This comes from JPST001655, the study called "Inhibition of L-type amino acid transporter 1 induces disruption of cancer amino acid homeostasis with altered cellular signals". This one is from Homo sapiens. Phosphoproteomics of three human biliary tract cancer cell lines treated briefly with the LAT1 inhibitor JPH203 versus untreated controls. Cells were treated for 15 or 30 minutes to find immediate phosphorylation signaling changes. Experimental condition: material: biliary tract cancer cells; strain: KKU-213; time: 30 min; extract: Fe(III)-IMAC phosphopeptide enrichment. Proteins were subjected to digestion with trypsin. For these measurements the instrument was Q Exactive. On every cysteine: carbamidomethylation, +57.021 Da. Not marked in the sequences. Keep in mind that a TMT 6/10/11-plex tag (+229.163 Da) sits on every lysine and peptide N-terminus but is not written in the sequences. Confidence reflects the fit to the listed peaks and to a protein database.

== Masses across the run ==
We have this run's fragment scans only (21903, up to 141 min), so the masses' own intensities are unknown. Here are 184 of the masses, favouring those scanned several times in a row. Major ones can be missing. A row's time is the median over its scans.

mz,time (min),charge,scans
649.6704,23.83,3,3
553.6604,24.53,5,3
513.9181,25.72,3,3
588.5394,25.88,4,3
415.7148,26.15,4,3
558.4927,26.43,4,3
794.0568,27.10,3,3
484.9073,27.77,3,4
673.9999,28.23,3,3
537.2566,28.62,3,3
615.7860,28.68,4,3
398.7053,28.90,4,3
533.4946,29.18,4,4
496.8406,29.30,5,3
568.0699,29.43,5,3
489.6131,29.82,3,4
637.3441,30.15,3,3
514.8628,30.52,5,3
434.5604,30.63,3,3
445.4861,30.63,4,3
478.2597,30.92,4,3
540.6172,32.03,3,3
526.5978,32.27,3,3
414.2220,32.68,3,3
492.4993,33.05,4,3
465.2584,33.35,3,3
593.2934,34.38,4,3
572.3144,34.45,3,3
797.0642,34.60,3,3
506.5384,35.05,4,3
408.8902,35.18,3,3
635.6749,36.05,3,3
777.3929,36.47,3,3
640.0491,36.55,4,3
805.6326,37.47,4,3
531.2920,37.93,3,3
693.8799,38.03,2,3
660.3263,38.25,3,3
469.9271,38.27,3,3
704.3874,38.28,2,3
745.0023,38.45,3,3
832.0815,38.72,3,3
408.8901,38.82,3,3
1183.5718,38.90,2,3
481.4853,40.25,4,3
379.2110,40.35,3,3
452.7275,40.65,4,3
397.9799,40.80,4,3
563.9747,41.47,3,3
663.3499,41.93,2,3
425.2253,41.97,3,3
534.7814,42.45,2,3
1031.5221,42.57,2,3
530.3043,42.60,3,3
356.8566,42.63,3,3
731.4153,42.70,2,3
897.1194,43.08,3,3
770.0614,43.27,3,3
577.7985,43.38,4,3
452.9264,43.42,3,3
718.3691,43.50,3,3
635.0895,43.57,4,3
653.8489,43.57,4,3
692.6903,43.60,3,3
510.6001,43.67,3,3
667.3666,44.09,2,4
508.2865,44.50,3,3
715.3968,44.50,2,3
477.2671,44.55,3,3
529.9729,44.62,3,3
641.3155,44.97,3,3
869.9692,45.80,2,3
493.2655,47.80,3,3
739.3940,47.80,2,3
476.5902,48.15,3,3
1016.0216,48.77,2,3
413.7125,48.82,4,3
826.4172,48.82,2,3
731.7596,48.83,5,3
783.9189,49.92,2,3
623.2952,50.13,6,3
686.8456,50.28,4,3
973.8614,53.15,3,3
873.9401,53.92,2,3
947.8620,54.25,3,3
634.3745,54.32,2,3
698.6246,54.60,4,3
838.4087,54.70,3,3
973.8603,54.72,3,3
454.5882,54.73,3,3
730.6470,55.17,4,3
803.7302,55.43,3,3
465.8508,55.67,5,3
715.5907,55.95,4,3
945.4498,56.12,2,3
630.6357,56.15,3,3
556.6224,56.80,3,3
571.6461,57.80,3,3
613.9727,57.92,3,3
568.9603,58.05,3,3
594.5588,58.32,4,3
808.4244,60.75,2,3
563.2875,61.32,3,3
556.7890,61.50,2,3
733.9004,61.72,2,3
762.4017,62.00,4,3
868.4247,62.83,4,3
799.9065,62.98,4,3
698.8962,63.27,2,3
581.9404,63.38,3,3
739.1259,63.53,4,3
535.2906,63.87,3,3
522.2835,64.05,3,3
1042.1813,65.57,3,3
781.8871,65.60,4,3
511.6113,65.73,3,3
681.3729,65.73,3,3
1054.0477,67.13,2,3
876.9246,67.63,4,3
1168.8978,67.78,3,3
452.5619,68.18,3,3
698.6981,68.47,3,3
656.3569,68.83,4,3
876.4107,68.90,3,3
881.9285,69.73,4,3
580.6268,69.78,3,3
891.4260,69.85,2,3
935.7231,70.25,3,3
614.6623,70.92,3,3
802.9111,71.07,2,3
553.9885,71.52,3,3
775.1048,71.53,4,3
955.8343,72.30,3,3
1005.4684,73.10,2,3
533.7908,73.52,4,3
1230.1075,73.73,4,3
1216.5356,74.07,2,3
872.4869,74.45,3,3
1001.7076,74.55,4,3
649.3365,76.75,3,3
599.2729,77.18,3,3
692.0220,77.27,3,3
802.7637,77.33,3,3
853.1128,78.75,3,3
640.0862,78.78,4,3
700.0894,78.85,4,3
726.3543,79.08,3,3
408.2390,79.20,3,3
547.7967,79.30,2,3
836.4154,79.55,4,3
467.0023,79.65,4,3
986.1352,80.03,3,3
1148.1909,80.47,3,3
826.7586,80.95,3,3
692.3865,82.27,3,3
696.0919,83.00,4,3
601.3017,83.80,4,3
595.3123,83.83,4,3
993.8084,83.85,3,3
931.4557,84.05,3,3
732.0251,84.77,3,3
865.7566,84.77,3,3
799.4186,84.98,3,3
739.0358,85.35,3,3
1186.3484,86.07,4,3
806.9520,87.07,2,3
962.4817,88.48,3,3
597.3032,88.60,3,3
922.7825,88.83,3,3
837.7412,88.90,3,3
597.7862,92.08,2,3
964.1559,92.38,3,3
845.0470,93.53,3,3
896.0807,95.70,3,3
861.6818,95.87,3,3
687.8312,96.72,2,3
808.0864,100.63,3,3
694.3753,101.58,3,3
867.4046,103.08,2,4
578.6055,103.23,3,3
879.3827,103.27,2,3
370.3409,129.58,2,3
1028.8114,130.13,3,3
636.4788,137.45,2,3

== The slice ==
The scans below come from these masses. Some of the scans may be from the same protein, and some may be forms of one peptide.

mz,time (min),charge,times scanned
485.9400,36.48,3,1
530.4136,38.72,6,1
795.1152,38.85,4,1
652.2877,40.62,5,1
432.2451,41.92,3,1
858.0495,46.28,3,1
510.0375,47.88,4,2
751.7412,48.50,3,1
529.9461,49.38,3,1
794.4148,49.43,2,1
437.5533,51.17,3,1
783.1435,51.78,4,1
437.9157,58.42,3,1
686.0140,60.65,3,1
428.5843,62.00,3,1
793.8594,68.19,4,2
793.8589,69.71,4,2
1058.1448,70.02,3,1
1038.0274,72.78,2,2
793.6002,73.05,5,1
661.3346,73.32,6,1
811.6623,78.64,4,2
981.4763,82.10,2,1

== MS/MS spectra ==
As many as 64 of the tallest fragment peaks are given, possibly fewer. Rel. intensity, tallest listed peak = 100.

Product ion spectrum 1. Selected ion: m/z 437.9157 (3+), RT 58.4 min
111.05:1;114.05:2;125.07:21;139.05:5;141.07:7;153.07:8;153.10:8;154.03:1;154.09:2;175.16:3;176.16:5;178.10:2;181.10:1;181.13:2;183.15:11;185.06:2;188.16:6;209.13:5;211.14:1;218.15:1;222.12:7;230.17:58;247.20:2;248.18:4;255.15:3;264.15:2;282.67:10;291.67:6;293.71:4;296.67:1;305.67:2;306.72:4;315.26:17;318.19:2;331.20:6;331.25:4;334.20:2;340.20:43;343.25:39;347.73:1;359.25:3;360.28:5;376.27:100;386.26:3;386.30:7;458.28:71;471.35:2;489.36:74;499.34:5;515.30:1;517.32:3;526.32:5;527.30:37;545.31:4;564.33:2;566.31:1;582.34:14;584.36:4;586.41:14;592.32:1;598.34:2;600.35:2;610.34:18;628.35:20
Sequences that fit: {"LDST[Phospho]PLK": "70%", "LDS[Phospho]TPLK": "25%"}
Positional isomers that this scan does not fully resolve.
From: Katanin p60 ATPase-containing subunit A1 (KATNA1, O75449)
Marked peaks (best match): 376.27 y1, 489.36 y2, 586.41 y3, 293.71 y3++, 343.25 b1, 458.28 b2, 545.31 b3, 359.25 y1-NH3, 471.35 y2-H2O, 527.30 b3-H2O, 628.35 b4-H3PO4, 315.26 a1, 517.32 a3, 183.15 int PL-CO, 211.14 int PL, 230.17 tag ion

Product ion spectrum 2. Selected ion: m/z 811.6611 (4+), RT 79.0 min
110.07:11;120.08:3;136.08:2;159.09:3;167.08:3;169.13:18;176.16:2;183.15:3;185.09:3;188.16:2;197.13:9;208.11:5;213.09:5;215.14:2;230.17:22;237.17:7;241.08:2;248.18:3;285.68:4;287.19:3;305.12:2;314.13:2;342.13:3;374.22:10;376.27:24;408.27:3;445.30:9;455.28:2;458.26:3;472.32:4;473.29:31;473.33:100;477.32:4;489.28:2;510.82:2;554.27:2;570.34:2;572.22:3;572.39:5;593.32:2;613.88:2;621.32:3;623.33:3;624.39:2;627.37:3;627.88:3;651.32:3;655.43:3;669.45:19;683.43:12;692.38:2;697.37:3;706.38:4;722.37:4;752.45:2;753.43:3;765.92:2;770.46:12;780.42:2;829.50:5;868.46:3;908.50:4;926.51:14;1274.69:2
Sequences that fit: {"GSVPLSS[Phospho]SPPATHFPDETEITNPVPK picked at isotope +1": "90%"}
From: DNA topoisomerase 2-alpha (TOP2A, P11388)
Marked peaks: 376.27 y1, 473.33 y2, 237.17 y2++, 572.39 y3, 669.45 y4, 287.19 b1, 374.22 b2, 473.29 b3, 570.34 b4, 683.43 b5, 770.46 b6, 455.28 b3-H2O, 752.45 b6-H2O, 926.51 b8-H3PO4, 445.30 a3, 655.43 a5, 167.08 int SP-H2O, 169.13 int VP-CO, 185.09 int SP, 197.13 int VP, 213.09 int PD, 215.14 int IT, 342.13 int PDE, 554.27 int PATHF, 651.32 int PPATHF, 110.07 H immonium, 120.08 F immonium, 230.17 tag ion

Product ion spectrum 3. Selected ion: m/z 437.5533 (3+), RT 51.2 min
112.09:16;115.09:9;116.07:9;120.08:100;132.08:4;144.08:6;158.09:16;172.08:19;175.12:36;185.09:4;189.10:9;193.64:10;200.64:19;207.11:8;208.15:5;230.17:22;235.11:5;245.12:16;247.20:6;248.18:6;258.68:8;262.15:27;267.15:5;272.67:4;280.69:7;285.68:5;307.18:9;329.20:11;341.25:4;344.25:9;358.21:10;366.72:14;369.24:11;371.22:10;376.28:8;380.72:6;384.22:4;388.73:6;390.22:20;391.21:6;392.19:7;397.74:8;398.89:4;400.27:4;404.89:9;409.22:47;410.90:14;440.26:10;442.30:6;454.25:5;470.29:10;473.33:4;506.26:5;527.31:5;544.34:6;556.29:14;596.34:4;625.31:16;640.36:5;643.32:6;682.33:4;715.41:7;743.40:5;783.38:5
Sequences that fit: {"RTT[Phospho]SFFSR": "60%", "RTTS[Phospho]FFSR": "20%", "RT[Phospho]TSFFSR": "15%"}
Positional isomers that this scan does not fully resolve.
From: FERM domain-containing protein 8 (FRMD8, Q9BZ67)
Marked peaks (best match): 175.12 y1, 262.15 y2, 409.22 y3, 556.29 y4, 643.32 y5, 193.64 b1++, 158.09 y1-NH3, 245.12 y2-NH3, 391.21 y3-H2O, 392.19 y3-NH3, 625.31 y5-H2O, 470.29 b2-NH3, 285.68 b3-H3PO4++, 329.20 b4-H3PO4++, 404.89 precursor-H3PO4+++, 207.11 int SF-CO, 235.11 int SF, 112.09 R-NH3 immonium, 120.08 F immonium, 230.17 tag ion

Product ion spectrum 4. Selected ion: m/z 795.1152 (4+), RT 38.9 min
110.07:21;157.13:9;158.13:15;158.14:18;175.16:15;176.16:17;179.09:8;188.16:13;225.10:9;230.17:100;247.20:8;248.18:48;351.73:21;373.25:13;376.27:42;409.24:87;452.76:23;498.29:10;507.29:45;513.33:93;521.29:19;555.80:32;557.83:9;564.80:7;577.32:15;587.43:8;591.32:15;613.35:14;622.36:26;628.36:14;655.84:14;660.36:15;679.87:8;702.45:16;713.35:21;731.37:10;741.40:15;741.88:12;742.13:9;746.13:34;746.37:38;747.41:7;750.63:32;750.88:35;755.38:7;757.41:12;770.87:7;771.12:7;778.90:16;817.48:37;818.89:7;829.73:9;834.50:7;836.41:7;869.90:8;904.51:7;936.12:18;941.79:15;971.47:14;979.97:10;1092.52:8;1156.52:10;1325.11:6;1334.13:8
Sequences that fit: {"KDDSHS[Phospho]AEDS[Phospho]EDEKEDHK": "99%"}
From: Nuclear ubiquitous casein and cyclin-dependent kinase substrate 1 (NUCKS1, Q9H1E3)
Marked peaks: 376.27 y1, 513.33 y2, 628.36 y3, 757.41 y4, 557.83 y5++, 622.36 y6++, 679.87 y7++, 587.43 b1, 702.45 b2, 351.73 b2++, 817.48 b3, 409.24 b3++, 904.51 b4, 452.76 b4++, 521.29 b5++, 613.35 y6-H2O++, 778.90 y9-H3PO4++, 836.41 y10-H3PO4++, 555.80 b6-H3PO4++, 591.32 b7-H3PO4++, 655.84 b8-H3PO4++, 713.35 b9-H3PO4++, 225.10 int SH, 731.37 int EDEK, 110.07 H immonium, 230.17 tag ion

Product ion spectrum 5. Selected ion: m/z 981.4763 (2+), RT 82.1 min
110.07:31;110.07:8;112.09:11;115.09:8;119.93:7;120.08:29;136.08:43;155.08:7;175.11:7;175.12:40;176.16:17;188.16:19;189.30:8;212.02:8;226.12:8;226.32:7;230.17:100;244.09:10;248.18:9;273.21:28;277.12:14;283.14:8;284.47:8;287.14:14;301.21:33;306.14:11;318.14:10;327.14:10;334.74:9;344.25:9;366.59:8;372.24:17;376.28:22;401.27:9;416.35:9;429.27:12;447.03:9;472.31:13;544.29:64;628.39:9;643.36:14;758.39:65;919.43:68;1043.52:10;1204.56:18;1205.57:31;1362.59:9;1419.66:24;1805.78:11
Sequences that fit: {"AAGDVDIGDAAYYFER": "99%"}
From: Tumor-associated calcium signal transducer 2 (TACSTD2, P09758)
Marked peaks: 175.12 y1, 919.43 y7, 1204.56 y10, 301.21 b1, 372.24 b2, 429.27 b3, 544.29 b4, 643.36 b5, 758.39 b6, 1043.52 b9, 287.14 y2-NH3, 273.21 a1, 344.25 a2, 401.27 a3, 244.09 int AGD, 277.12 int FE, 306.14 int AAY, 327.14 int YY, 112.09 R-NH3 immonium, 120.08 F immonium, 136.08 Y immonium, 230.17 tag ion

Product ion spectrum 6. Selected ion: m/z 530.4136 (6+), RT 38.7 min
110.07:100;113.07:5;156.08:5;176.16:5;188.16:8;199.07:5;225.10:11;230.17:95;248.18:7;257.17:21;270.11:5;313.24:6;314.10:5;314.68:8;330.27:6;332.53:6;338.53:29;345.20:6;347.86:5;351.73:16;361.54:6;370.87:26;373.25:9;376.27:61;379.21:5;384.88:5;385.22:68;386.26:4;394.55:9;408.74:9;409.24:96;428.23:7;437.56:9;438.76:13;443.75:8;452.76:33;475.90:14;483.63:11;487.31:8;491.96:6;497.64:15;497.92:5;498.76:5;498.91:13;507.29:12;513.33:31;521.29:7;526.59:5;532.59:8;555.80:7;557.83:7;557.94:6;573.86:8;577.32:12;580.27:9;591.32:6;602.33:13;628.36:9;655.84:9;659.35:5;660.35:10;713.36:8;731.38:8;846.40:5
The same neutral mass as scan 4, at another charge and at about the same time. Shared peaks include scan 4's b2++, b3++, b4++, b5++, y1, y2, y3 and y5++.
Sequences that fit: {"KDDSHS[Phospho]AEDS[Phospho]EDEKEDHK": "90%", "KDDS[Phospho]HSAEDS[Phospho]EDEKEDHK": "5%"}
Positional isomers that this scan does not fully resolve.
From: Nuclear ubiquitous casein and cyclin-dependent kinase substrate 1 (NUCKS1, Q9H1E3)
Marked peaks (best match): 376.27 y1, 513.33 y2, 257.17 y2++, 628.36 y3, 314.68 y3++, 557.83 y5++, 351.73 b2++, 409.24 b3++, 452.76 b4++, 521.29 b5++, 347.86 b5+++, 443.75 b4-H2O++, 555.80 b6-H3PO4++, 591.32 b7-H3PO4++, 655.84 b8-H3PO4++, 713.36 b9-H3PO4++, 225.10 int SH, 487.31 int EK, 602.33 int DEK, 731.38 int EDEK, 110.07 H immonium, 230.17 tag ion

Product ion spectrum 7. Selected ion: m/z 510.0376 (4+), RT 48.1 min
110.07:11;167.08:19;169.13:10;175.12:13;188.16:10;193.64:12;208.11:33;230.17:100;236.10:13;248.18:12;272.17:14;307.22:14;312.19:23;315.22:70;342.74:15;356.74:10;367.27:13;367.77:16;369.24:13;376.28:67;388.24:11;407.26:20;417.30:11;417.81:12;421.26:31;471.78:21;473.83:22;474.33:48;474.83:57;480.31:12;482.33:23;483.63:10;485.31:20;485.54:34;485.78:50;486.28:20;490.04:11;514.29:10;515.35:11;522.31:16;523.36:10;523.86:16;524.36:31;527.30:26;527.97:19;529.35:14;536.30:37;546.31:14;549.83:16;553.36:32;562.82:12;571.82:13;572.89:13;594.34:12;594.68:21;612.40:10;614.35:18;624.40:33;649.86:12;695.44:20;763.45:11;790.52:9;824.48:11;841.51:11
Sequences that fit: {"RLAAAEETAVS[Phospho]PRK": "85%", "RLAAAEET[Phospho]AVSPRK": "10%"}
Positional isomers that this scan does not fully resolve.
From: Protein PAXX (PAXX, Q9BUH6)
Marked peaks (best match): 376.28 y1, 315.22 y3++, 193.64 b1++, 356.74 b5++, 841.51 b6, 421.26 b6++, 536.30 b8++, 571.82 b9++, 515.35 y2-NH3, 612.40 y3-NH3, 485.31 y7-H3PO4++, 549.83 y8-H3PO4++, 614.35 y9-H3PO4++, 649.86 y10-H3PO4++, 482.33 b2-NH3, 553.36 b3-NH3, 624.40 b4-NH3, 695.44 b5-NH3, 824.48 b6-NH3, 527.30 b8-H2O++, 562.82 b9-H2O++, 485.54 precursor-H3PO4++++, 230.17 tag ion

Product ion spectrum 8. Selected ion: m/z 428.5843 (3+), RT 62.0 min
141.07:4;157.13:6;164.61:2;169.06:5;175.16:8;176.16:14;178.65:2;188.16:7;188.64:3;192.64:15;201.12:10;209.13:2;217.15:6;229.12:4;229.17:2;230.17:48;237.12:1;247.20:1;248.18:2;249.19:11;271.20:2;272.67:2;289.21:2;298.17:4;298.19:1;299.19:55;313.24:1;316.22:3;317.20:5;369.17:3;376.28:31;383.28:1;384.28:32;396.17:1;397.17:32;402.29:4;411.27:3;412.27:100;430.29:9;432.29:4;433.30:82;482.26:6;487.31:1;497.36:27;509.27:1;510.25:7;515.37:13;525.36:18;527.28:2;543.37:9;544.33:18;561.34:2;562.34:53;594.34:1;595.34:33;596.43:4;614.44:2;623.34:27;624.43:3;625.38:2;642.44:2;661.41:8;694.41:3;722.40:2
Sequences that fit: {"S[Phospho]LIVEGK": "60%", "S[Phospho]ILVEGK": "40%"}
The sequence fits with Ile and with Leu.
From: Protein DEK (DEK, P35659) (or a close relative)
Marked peaks (best match): 376.28 y1, 188.64 y1++, 433.30 y2, 217.15 y2++, 562.34 y3, 661.41 y4, 397.17 b1, 510.25 b2, 623.34 b3, 722.40 b4, 544.33 y3-H2O, 272.67 y3-H2O++, 412.27 b2-H3PO4, 525.36 b3-H3PO4, 624.43 b4-H3PO4, 369.17 a1, 482.26 a2, 595.34 a3, 694.41 a4, 201.12 int VE-CO, 229.12 int VE, 230.17 tag ion

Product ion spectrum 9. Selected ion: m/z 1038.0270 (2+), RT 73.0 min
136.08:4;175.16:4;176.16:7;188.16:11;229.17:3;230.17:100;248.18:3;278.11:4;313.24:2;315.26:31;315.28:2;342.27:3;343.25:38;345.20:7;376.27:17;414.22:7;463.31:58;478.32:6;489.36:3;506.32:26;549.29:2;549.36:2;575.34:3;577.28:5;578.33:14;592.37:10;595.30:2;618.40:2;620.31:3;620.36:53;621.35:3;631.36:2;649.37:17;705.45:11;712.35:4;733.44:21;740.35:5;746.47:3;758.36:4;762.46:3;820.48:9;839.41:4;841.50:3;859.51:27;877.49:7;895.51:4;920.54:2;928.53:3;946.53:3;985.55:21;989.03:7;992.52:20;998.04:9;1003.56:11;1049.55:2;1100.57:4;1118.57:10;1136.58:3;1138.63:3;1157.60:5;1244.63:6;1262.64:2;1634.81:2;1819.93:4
Sequences that fit: {"IYNIS[Phospho]GN[Deamidated]GSPLADSK": "90%"}
From: Borealin (CDCA8, Q53HL2)
Marked peaks: 376.27 y1, 463.31 y2, 578.33 y3, 649.37 y4, 762.46 y5, 859.51 y6, 946.53 y7, 1003.56 y8, 343.25 b1, 506.32 b2, 620.36 b3, 733.44 b4, 631.36 y4-H2O, 841.50 y6-H2O, 928.53 y7-H2O, 985.55 y8-H2O, 1100.57 y9-H2O, 1157.60 y10-H2O, 1244.63 y11-H3PO4, 1634.81 y14-H3PO4, 315.26 a1, 478.32 a2, 592.37 a3, 705.45 a4, 989.03 precursor-H3PO4++, 278.11 int YN, 136.08 Y immonium, 230.17 tag ion

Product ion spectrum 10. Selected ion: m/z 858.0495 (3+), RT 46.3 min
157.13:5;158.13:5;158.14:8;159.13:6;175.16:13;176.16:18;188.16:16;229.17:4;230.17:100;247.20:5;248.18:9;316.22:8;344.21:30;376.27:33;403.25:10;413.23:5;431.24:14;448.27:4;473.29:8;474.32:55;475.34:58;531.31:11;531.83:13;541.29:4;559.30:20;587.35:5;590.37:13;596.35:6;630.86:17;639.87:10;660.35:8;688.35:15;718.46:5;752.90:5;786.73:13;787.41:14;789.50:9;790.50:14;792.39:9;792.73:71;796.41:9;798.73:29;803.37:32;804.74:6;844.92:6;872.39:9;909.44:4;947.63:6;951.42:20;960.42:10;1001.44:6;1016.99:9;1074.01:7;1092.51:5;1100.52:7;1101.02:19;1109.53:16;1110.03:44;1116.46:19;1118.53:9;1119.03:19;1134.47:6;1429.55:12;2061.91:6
Sequences that fit: {"NSQEDS[Phospho]EDS[Phospho]EDKDVK": "99%"}
From: Nuclear ubiquitous casein and cyclin-dependent kinase substrate 1 (NUCKS1, Q9H1E3)
Marked peaks: 376.27 y1, 475.34 y2, 590.37 y3, 947.63 y4, 474.32 y4++, 531.83 y5++, 596.35 y6++, 344.21 b1, 431.24 b2, 559.30 b3, 688.35 b4, 803.37 b5, 587.35 y6-H2O++, 630.86 y7-H3PO4++, 752.90 y9-H3PO4++, 413.23 b2-H2O, 541.29 b3-H2O, 872.39 b6-H3PO4, 1001.44 b7-H3PO4, 1116.46 b8-H3PO4, 316.22 a1, 403.25 a2, 531.31 a3, 660.35 a4, 230.17 tag ion

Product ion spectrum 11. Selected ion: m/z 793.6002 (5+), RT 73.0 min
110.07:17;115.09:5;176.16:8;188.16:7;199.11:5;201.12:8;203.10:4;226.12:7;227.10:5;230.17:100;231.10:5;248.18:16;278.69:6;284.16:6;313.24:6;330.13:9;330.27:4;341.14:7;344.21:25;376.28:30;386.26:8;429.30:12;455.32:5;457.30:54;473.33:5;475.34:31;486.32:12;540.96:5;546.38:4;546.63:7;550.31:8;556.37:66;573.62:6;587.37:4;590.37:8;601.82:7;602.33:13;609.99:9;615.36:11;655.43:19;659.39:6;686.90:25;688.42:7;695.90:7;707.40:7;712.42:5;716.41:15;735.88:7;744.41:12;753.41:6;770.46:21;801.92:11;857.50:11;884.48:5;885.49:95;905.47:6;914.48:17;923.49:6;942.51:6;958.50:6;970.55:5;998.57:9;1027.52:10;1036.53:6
Sequences that fit: {"NIVVDDIT[Phospho]EQKPEPQDDGKSTES[Phospho]DVK picked at isotope +1": "35%", "NIVVDDITEQKPEPQDDGKS[Phospho]TES[Phospho]DVK picked at isotope +1": "25%", "NIVVDDITEQKPEPQDDGKST[Phospho]ES[Phospho]DVK picked at isotope +1": "25%"}
Positional isomers that this scan does not fully resolve.
From: Ribosomal biogenesis protein LAS1L (LAS1L, Q9Y4W2)
Marked peaks (best match): 376.28 y1, 475.34 y2, 590.37 y3, 573.62 y11+++, 344.21 b1, 457.30 b2, 556.37 b3, 655.43 b4, 770.46 b5, 885.49 b6, 998.57 b7, 659.39 y4-H3PO4, 695.90 y9-H3PO4++, 735.88 y9-H2O++, 753.41 y10-H3PO4++, 923.49 y13-H3PO4++, 1036.53 y15-H3PO4++, 429.30 a2, 857.50 a6, 199.11 int PE-CO, 203.10 int TE-CO, 226.12 int PQ, 227.10 int PE, 231.10 int TE, 330.13 int VDD, 341.14 int PQD, 455.32 int KP, 486.32 int QK, 615.36 int EQK, 712.42 int EQKP, 230.17 tag ion

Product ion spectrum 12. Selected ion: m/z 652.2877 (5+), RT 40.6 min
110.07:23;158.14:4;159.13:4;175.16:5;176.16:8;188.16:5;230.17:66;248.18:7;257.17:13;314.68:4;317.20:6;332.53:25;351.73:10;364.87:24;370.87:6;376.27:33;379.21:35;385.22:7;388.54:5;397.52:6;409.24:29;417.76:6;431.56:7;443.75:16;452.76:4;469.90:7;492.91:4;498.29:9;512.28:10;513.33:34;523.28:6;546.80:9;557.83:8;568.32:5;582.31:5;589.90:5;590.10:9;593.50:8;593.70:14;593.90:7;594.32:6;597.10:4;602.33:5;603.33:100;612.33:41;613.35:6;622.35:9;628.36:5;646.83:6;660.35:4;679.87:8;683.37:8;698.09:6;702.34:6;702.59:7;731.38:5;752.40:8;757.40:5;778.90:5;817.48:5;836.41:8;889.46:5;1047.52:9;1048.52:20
Against scan 6, the neutral mass is about 79.96 Da heavier. The peaks in common include that scan's b2++, b3++, y1, y2, y2++, y3, y3++ and y5++.
Sequences that fit: {"KDDS[Phospho]HS[Phospho]AEDS[Phospho]EDEKEDHK": "90%"}
From: Nuclear ubiquitous casein and cyclin-dependent kinase substrate 1 (NUCKS1, Q9H1E3)
Marked peaks: 376.27 y1, 513.33 y2, 257.17 y2++, 628.36 y3, 314.68 y3++, 757.40 y4, 557.83 y5++, 622.35 y6++, 679.87 y7++, 351.73 b2++, 817.48 b3, 409.24 b3++, 613.35 y6-H2O++, 778.90 y9-H3PO4++, 836.41 y10-H3PO4++, 443.75 b4-H3PO4++, 512.28 b5-H3PO4++, 602.33 int DEK, 731.38 int EDEK, 110.07 H immonium, 230.17 tag ion

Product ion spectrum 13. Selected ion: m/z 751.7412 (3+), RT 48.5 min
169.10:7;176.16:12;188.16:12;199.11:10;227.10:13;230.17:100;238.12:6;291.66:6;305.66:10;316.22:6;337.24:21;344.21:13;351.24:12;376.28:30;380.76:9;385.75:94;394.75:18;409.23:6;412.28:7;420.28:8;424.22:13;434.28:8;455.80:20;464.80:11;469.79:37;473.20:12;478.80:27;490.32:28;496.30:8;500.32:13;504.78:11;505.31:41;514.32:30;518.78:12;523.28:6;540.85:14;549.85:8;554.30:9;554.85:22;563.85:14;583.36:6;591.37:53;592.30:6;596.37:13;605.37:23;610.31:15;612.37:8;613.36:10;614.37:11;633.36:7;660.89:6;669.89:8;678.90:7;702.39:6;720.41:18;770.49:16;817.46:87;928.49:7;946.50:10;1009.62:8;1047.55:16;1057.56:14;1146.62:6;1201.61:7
Sequences that fit: {"NKS[Phospho]PAAVTEPETNK": "99%"}
From: Katanin p60 ATPase-containing subunit A1 (KATNA1, O75449)
Marked peaks: 376.28 y1, 490.32 y2, 591.37 y3, 720.41 y4, 817.46 y5, 409.23 y5++, 946.50 y6, 1047.55 y7, 1146.62 y8, 344.21 b1, 351.24 b2++, 518.78 b5++, 554.30 b6++, 702.39 y4-H2O, 928.49 y6-H2O, 770.49 b3-H3PO4, 385.75 b3-H3PO4++, 434.28 b4-H3PO4++, 469.79 b5-H3PO4++, 1009.62 b6-H3PO4, 505.31 b6-H3PO4++, 554.85 b7-H3PO4++, 605.37 b8-H3PO4++, 669.89 b9-H3PO4++, 316.22 a1, 169.10 int PA, 199.11 int EP-CO, 227.10 int EP, 230.17 tag ion

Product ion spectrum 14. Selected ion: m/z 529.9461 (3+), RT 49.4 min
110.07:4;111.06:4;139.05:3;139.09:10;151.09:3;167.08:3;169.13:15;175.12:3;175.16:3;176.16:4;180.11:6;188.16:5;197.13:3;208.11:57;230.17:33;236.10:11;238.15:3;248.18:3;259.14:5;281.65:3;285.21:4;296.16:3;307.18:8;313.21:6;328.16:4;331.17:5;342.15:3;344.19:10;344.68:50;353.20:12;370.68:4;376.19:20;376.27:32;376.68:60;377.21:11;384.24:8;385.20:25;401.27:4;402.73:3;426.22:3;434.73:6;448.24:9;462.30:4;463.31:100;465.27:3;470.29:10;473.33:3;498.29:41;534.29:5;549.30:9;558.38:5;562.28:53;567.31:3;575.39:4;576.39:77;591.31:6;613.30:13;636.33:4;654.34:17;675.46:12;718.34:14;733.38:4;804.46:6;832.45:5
Sequences that fit: {"M[Oxidation]ANSS[Phospho]PVLSK": "80%", "M[Oxidation]ANS[Phospho]SPVLSK": "20%"}
Positional isomers that this scan does not fully resolve.
From: Pre-mRNA-splicing factor CWC25 homolog (CWC25, Q9NXE8)
Marked peaks (best match): 376.27 y1, 463.31 y2, 576.39 y3, 675.46 y4, 377.21 b1, 448.24 b2, 562.28 b3, 558.38 y3-H2O, 384.24 b2-CH4SO, 498.29 b3-CH4SO, 718.34 b5-H3PO4, 534.29 a3, 230.17 tag ion

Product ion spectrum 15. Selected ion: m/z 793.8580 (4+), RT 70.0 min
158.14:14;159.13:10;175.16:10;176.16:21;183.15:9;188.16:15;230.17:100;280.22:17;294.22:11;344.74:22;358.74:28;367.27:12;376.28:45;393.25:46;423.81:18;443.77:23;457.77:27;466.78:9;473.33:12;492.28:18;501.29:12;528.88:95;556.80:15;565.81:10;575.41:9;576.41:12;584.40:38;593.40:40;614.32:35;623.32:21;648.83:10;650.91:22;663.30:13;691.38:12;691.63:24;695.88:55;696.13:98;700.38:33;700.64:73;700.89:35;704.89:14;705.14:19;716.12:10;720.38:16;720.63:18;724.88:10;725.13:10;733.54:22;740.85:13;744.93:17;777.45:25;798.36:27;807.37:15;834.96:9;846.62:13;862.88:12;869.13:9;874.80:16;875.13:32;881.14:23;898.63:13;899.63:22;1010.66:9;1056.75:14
Sequences that fit: {"KES[Phospho]ES[Phospho]EDS[Phospho]S[Phospho]DDEPLIKK": "80%"}
From: Protein DEK (DEK, P35659), if the peptide is right
Marked peaks: 376.28 y1, 733.54 y2, 367.27 y2++, 846.62 y3, 423.81 y3++, 1056.75 y5, 528.88 y5++, 593.40 y6++, 650.91 y7++, 294.22 b1++, 358.74 b2++, 584.40 y6-H2O++, 393.25 b3-H3PO4++, 457.77 b4-H3PO4++, 663.30 b7-H3PO4++, 230.17 tag ion

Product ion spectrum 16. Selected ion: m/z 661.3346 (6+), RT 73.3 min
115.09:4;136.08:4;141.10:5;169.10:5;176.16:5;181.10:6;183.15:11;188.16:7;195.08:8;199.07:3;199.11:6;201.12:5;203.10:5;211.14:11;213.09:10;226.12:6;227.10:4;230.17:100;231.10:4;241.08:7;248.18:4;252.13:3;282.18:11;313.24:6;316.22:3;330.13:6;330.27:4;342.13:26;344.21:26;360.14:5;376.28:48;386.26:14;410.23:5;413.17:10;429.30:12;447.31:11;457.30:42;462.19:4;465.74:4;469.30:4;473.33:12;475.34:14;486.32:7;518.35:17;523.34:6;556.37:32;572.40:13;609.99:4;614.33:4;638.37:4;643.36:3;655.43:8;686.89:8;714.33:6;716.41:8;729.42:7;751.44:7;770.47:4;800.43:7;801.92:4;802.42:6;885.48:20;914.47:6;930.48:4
Sequences that fit: {"NIVVDDITEQKPEPQDDGKS[Phospho]TES[Phospho]DVK": "20%", "NIVVDDIT[Phospho]EQKPEPQDDGKSTES[Phospho]DVK": "20%", "NIVVDDITEQKPEPQDDGKST[Phospho]ES[Phospho]DVK": "15%", "NIVVDDITEQKPEPQDDGKS[Phospho]T[Phospho]ESDVK": "10%"}
Positional isomers that this scan does not fully resolve.
From: Ribosomal biogenesis protein LAS1L (LAS1L, Q9Y4W2), if the peptide is right
Marked peaks (best match): 376.28 y1, 475.34 y2, 344.21 b1, 457.30 b2, 556.37 b3, 655.43 b4, 770.47 b5, 885.48 b6, 316.22 a1, 429.30 a2, 330.13 int VDD, 716.41 int TEQK, 230.17 tag ion

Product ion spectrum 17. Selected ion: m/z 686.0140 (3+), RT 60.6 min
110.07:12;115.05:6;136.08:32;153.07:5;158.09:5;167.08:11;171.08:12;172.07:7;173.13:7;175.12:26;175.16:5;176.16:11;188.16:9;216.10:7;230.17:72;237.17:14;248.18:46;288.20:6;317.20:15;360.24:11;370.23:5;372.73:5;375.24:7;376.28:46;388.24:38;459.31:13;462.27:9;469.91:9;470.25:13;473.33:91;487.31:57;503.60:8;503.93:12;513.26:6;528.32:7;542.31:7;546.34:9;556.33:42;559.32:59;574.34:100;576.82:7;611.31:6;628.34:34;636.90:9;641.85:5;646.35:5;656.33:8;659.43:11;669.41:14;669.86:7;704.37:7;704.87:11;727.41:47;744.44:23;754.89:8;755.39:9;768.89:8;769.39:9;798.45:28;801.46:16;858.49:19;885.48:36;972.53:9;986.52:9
Sequences that fit: {"SAVSIGGGNTSAVS[Phospho]PSSIR": "99%"}
From: Zinc finger MYM-type protein 6 (ZMYM6, O95789)
Marked peaks: 175.12 y1, 288.20 y2, 375.24 y3, 462.27 y4, 559.32 y5, 317.20 b1, 388.24 b2, 487.31 b3, 574.34 b4, 744.44 b6, 801.46 b7, 858.49 b8, 972.53 b9, 158.09 y1-NH3, 628.34 y6-H3PO4, 727.41 y7-H3PO4, 798.45 y8-H3PO4, 885.48 y9-H3PO4, 986.52 y10-H3PO4, 370.23 b2-H2O, 556.33 b4-H2O, 669.41 b5-H2O, 360.24 a2, 459.31 a3, 546.34 a4, 115.05 int GG, 172.07 int GN, 216.10 int NT, 230.17 tag ion

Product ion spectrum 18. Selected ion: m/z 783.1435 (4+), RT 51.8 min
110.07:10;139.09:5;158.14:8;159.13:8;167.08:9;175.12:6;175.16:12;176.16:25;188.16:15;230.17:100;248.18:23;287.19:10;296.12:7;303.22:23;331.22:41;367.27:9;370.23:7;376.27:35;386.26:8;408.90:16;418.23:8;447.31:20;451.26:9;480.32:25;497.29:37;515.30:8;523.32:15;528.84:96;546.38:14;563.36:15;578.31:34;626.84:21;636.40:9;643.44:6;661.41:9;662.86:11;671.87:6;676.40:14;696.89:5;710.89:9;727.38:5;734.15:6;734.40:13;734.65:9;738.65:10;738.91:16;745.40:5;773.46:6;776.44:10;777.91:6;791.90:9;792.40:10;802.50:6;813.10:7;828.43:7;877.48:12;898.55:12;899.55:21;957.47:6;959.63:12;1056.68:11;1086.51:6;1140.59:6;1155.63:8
Sequences that fit: {"TPS[Phospho]PKEEDEEPES[Phospho]PPEKK": "99%"}
From: Nuclear ubiquitous casein and cyclin-dependent kinase substrate 1 (NUCKS1, Q9H1E3)
Marked peaks: 376.27 y1, 367.27 y2++, 959.63 y4, 480.32 y4++, 1056.68 y5, 528.84 y5++, 331.22 b1, 563.36 y6-H3PO4++, 676.40 y8-H3PO4++, 497.29 b3-H3PO4, 662.86 b8-H3PO4++, 727.38 b9-H3PO4++, 791.90 b10-H3PO4++, 303.22 a1, 828.43 int PKEED, 957.47 int PKEEDE, 230.17 tag ion, 792.40 b10-H3PO4++ isotope

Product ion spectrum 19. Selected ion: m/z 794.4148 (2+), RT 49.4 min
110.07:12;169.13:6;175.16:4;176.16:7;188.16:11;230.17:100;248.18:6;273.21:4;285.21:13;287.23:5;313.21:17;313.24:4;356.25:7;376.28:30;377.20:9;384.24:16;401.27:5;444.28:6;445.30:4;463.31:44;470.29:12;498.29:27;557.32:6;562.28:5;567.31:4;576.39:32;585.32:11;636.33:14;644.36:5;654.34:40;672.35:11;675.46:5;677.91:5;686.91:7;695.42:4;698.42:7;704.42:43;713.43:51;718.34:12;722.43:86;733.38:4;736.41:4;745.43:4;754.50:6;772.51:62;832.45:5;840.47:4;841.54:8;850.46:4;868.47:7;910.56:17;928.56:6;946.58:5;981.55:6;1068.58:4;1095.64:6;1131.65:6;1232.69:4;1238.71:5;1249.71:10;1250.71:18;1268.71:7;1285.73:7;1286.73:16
Sequences that fit: {"M[Oxidation]ANSS[Phospho]PVLSK": "90%", "M[Oxidation]ANS[Phospho]SPVLSK": "5%"}
Positional isomers that this scan does not fully resolve.
From: Pre-mRNA-splicing factor CWC25 homolog (CWC25, Q9NXE8)
Marked peaks (best match): 376.28 y1, 463.31 y2, 576.39 y3, 675.46 y4, 772.51 y5, 377.20 b1, 562.28 b3, 445.30 y2-H2O, 754.50 y5-H2O, 841.54 y6-H3PO4, 928.56 y7-H3PO4, 557.32 y9-H3PO4++, 384.24 b2-CH4SO, 498.29 b3-CH4SO, 585.32 b4-CH4SO, 718.34 b5-H3PO4, 745.43 precursor-H3PO4++, 230.17 tag ion

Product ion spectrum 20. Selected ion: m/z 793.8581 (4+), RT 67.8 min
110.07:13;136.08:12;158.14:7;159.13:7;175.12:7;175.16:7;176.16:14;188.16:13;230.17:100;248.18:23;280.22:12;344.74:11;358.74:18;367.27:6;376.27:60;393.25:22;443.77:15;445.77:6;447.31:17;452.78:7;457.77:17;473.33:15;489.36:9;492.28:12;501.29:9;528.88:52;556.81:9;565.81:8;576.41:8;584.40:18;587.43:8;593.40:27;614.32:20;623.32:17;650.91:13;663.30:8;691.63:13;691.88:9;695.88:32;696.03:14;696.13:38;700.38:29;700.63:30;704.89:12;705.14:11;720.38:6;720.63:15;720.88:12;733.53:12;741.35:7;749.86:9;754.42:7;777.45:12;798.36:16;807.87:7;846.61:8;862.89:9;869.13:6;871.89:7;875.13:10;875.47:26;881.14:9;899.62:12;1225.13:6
Sequences that fit: {"KES[Phospho]ES[Phospho]EDS[Phospho]S[Phospho]DDEPLIKK": "95%"}
From: Protein DEK (DEK, P35659)
Marked peaks: 376.27 y1, 733.53 y2, 367.27 y2++, 846.61 y3, 528.88 y5++, 593.40 y6++, 650.91 y7++, 587.43 b1, 358.74 b2++, 584.40 y6-H2O++, 393.25 b3-H3PO4++, 457.77 b4-H3PO4++, 663.30 b7-H3PO4++, 230.17 tag ion

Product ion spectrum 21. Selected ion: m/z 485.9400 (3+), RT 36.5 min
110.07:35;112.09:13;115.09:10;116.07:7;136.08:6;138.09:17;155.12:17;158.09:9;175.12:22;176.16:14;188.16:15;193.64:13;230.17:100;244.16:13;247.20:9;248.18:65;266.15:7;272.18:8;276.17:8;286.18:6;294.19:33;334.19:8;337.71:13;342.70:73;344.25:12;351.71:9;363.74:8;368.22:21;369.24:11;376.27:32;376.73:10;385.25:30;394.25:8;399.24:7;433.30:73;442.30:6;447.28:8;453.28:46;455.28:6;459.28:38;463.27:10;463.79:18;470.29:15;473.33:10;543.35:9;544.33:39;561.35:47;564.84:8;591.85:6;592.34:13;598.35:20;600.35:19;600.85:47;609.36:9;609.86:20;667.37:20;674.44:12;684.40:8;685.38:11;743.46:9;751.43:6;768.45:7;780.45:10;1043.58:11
Sequences that fit: {"RTQS[Phospho]IQGK": "99%"}
From: Borealin (CDCA8, Q53HL2)
Marked peaks: 376.27 y1, 433.30 y2, 561.35 y3, 674.44 y4, 193.64 b1++, 244.16 b2++, 543.35 y3-H2O, 544.33 y3-NH3, 743.46 y5-H3PO4, 470.29 b2-NH3, 598.35 b3-NH3, 684.40 b4-H3PO4, 342.70 b4-H3PO4++, 399.24 b5-H3PO4++, 463.27 b6-H3PO4++, 453.28 precursor-H3PO4+++, 112.09 R-NH3 immonium, 230.17 tag ion

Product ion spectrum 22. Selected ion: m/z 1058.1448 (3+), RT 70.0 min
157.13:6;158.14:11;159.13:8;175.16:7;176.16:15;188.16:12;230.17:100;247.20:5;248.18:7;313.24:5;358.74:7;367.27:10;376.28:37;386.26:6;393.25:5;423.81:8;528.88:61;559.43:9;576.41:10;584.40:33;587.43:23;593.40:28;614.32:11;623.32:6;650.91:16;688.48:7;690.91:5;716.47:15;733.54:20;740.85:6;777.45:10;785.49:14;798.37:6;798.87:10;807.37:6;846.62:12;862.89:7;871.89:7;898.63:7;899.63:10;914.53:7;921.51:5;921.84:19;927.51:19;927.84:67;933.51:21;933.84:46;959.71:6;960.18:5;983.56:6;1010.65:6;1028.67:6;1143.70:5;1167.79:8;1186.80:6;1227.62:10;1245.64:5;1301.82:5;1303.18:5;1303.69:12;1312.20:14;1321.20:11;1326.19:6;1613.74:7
Same neutral mass as scan 20, in a different charge state, but 2 min later. Shared peaks include scan 20's b2++, y1, y2, y2++, y3, y5++, y6++ and y7++.
Sequences that fit: {"KES[Phospho]ES[Phospho]EDS[Phospho]S[Phospho]DDEPLIKK": "75%"}
From: Protein DEK (DEK, P35659), if the peptide is right
Marked peaks: 376.28 y1, 733.54 y2, 367.27 y2++, 846.62 y3, 423.81 y3++, 959.71 y4, 528.88 y5++, 593.40 y6++, 650.91 y7++, 587.43 b1, 716.47 b2, 358.74 b2++, 1167.79 y6-H2O, 584.40 y6-H2O++, 785.49 b3-H3PO4, 393.25 b3-H3PO4++, 914.53 b4-H3PO4, 559.43 a1, 688.48 a2, 230.17 tag ion

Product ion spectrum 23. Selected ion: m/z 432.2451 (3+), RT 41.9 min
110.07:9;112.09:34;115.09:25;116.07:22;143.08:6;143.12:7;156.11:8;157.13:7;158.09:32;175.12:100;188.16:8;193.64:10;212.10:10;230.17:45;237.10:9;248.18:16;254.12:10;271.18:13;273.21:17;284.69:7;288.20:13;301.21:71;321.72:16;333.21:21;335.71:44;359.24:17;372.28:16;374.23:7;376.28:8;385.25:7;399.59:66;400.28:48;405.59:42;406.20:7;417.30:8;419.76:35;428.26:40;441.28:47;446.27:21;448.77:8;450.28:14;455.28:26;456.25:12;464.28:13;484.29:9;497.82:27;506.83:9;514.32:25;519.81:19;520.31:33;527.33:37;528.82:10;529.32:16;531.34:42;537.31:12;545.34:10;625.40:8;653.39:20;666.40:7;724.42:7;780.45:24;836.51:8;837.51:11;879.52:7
Sequences that fit: {"AVNRVS[Phospho]AIR": "99%"}
From: Leucine-rich repeat-containing protein 1 (LRRC1, Q9BTT6)
Marked peaks: 175.12 y1, 288.20 y2, 359.24 y3, 301.21 b1, 400.28 b2, 514.32 b3, 335.71 b4++, 385.25 b5++, 158.09 y1-NH3, 271.18 y2-NH3, 428.26 y4-H3PO4, 527.33 y5-H3PO4, 448.77 y8-H3PO4++, 653.39 b4-NH3, 419.76 b6-H3PO4++, 455.28 b7-H3PO4++, 273.21 a1, 372.28 a2, 399.59 precursor-H3PO4+++, 112.09 R-NH3 immonium, 230.17 tag ion

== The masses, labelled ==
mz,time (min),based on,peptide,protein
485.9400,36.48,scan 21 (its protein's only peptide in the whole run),RTQS[Phospho]IQGK,CDCA8 (rests on one peptide)
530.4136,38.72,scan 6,KDDSHS[Phospho]AEDS[Phospho]EDEKEDHK (site uncertain),NUCKS1
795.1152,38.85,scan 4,KDDSHS[Phospho]AEDS[Phospho]EDEKEDHK,NUCKS1
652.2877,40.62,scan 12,KDDS[Phospho]HS[Phospho]AEDS[Phospho]EDEKEDHK,NUCKS1
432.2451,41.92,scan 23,AVNRVS[Phospho]AIR,LRRC1
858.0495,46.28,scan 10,NSQEDS[Phospho]EDS[Phospho]EDKDVK,NUCKS1
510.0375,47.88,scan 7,RLAAAEETAVS[Phospho]PRK (site uncertain),PAXX
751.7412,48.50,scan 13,NKS[Phospho]PAAVTEPETNK,KATNA1
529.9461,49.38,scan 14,M[Oxidation]ANSS[Phospho]PVLSK (site uncertain),CWC25
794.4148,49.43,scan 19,M[Oxidation]ANSS[Phospho]PVLSK (site uncertain),CWC25
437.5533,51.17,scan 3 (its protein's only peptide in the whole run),RTT[Phospho]SFFSR (site uncertain),FRMD8 (rests on one peptide)
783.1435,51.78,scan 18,TPS[Phospho]PKEEDEEPES[Phospho]PPEKK,NUCKS1
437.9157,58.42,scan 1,LDST[Phospho]PLK (site uncertain),KATNA1
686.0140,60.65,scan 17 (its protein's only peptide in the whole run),SAVSIGGGNTSAVS[Phospho]PSSIR,ZMYM6 (rests on one peptide)
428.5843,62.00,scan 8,S[Phospho]LIVEGK (I or L uncertain),DEK (or a close relative)
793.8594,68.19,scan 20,KES[Phospho]ES[Phospho]EDS[Phospho]S[Phospho]DDEPLIKK,DEK
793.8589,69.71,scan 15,KES[Phospho]ES[Phospho]EDS[Phospho]S[Phospho]DDEPLIKK (uncertain),"DEK, if the peptide is right"
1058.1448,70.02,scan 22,KES[Phospho]ES[Phospho]EDS[Phospho]S[Phospho]DDEPLIKK (uncertain),"DEK, if the peptide is right"
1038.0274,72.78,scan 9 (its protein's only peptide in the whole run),IYNIS[Phospho]GN[Deamidated]GSPLADSK,CDCA8 (rests on one peptide)
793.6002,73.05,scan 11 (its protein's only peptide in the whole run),NIVVDDIT[Phospho]EQKPEPQDDGKSTES[Phospho]DVK picked at isotope +1 (site uncertain),LAS1L (rests on one peptide)
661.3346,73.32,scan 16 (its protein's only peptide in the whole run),NIVVDDITEQKPEPQDDGKS[Phospho]TES[Phospho]DVK (only a guess),"LAS1L, if the peptide is right (rests on one peptide)"
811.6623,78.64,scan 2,GSVPLSS[Phospho]SPPATHFPDETEITNPVPK picked at isotope +1,TOP2A
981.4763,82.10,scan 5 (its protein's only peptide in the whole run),AAGDVDIGDAAYYFER,TACSTD2 (rests on one peptide)

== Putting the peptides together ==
- Scans 1 and 13: 2 peptides of Katanin p60 ATPase-containing subunit A1 (KATNA1, O75449). These scans cover residues 78-84 and 168-181 of its 491 residues.
- Scans 4, 6, 10, 12 and 18: 3 peptides of Nuclear ubiquitous casein and cyclin-dependent kinase substrate 1 (NUCKS1, Q9H1E3). These scans cover residues 53-67, 70-87 and 202-219 of its 243 residues.
- Scans 8 and 20: 2 peptides of Protein DEK (DEK, P35659). These scans cover residues 51-57 and 299-315 of its 375 residues. 1 of the peptides could also come from a close relative. Scans 15 and 22 may belong here too.
- Scans 9 and 21: 2 peptides of Borealin (CDCA8, Q53HL2). These scans cover residues 151-158 and 211-225 of its 280 residues.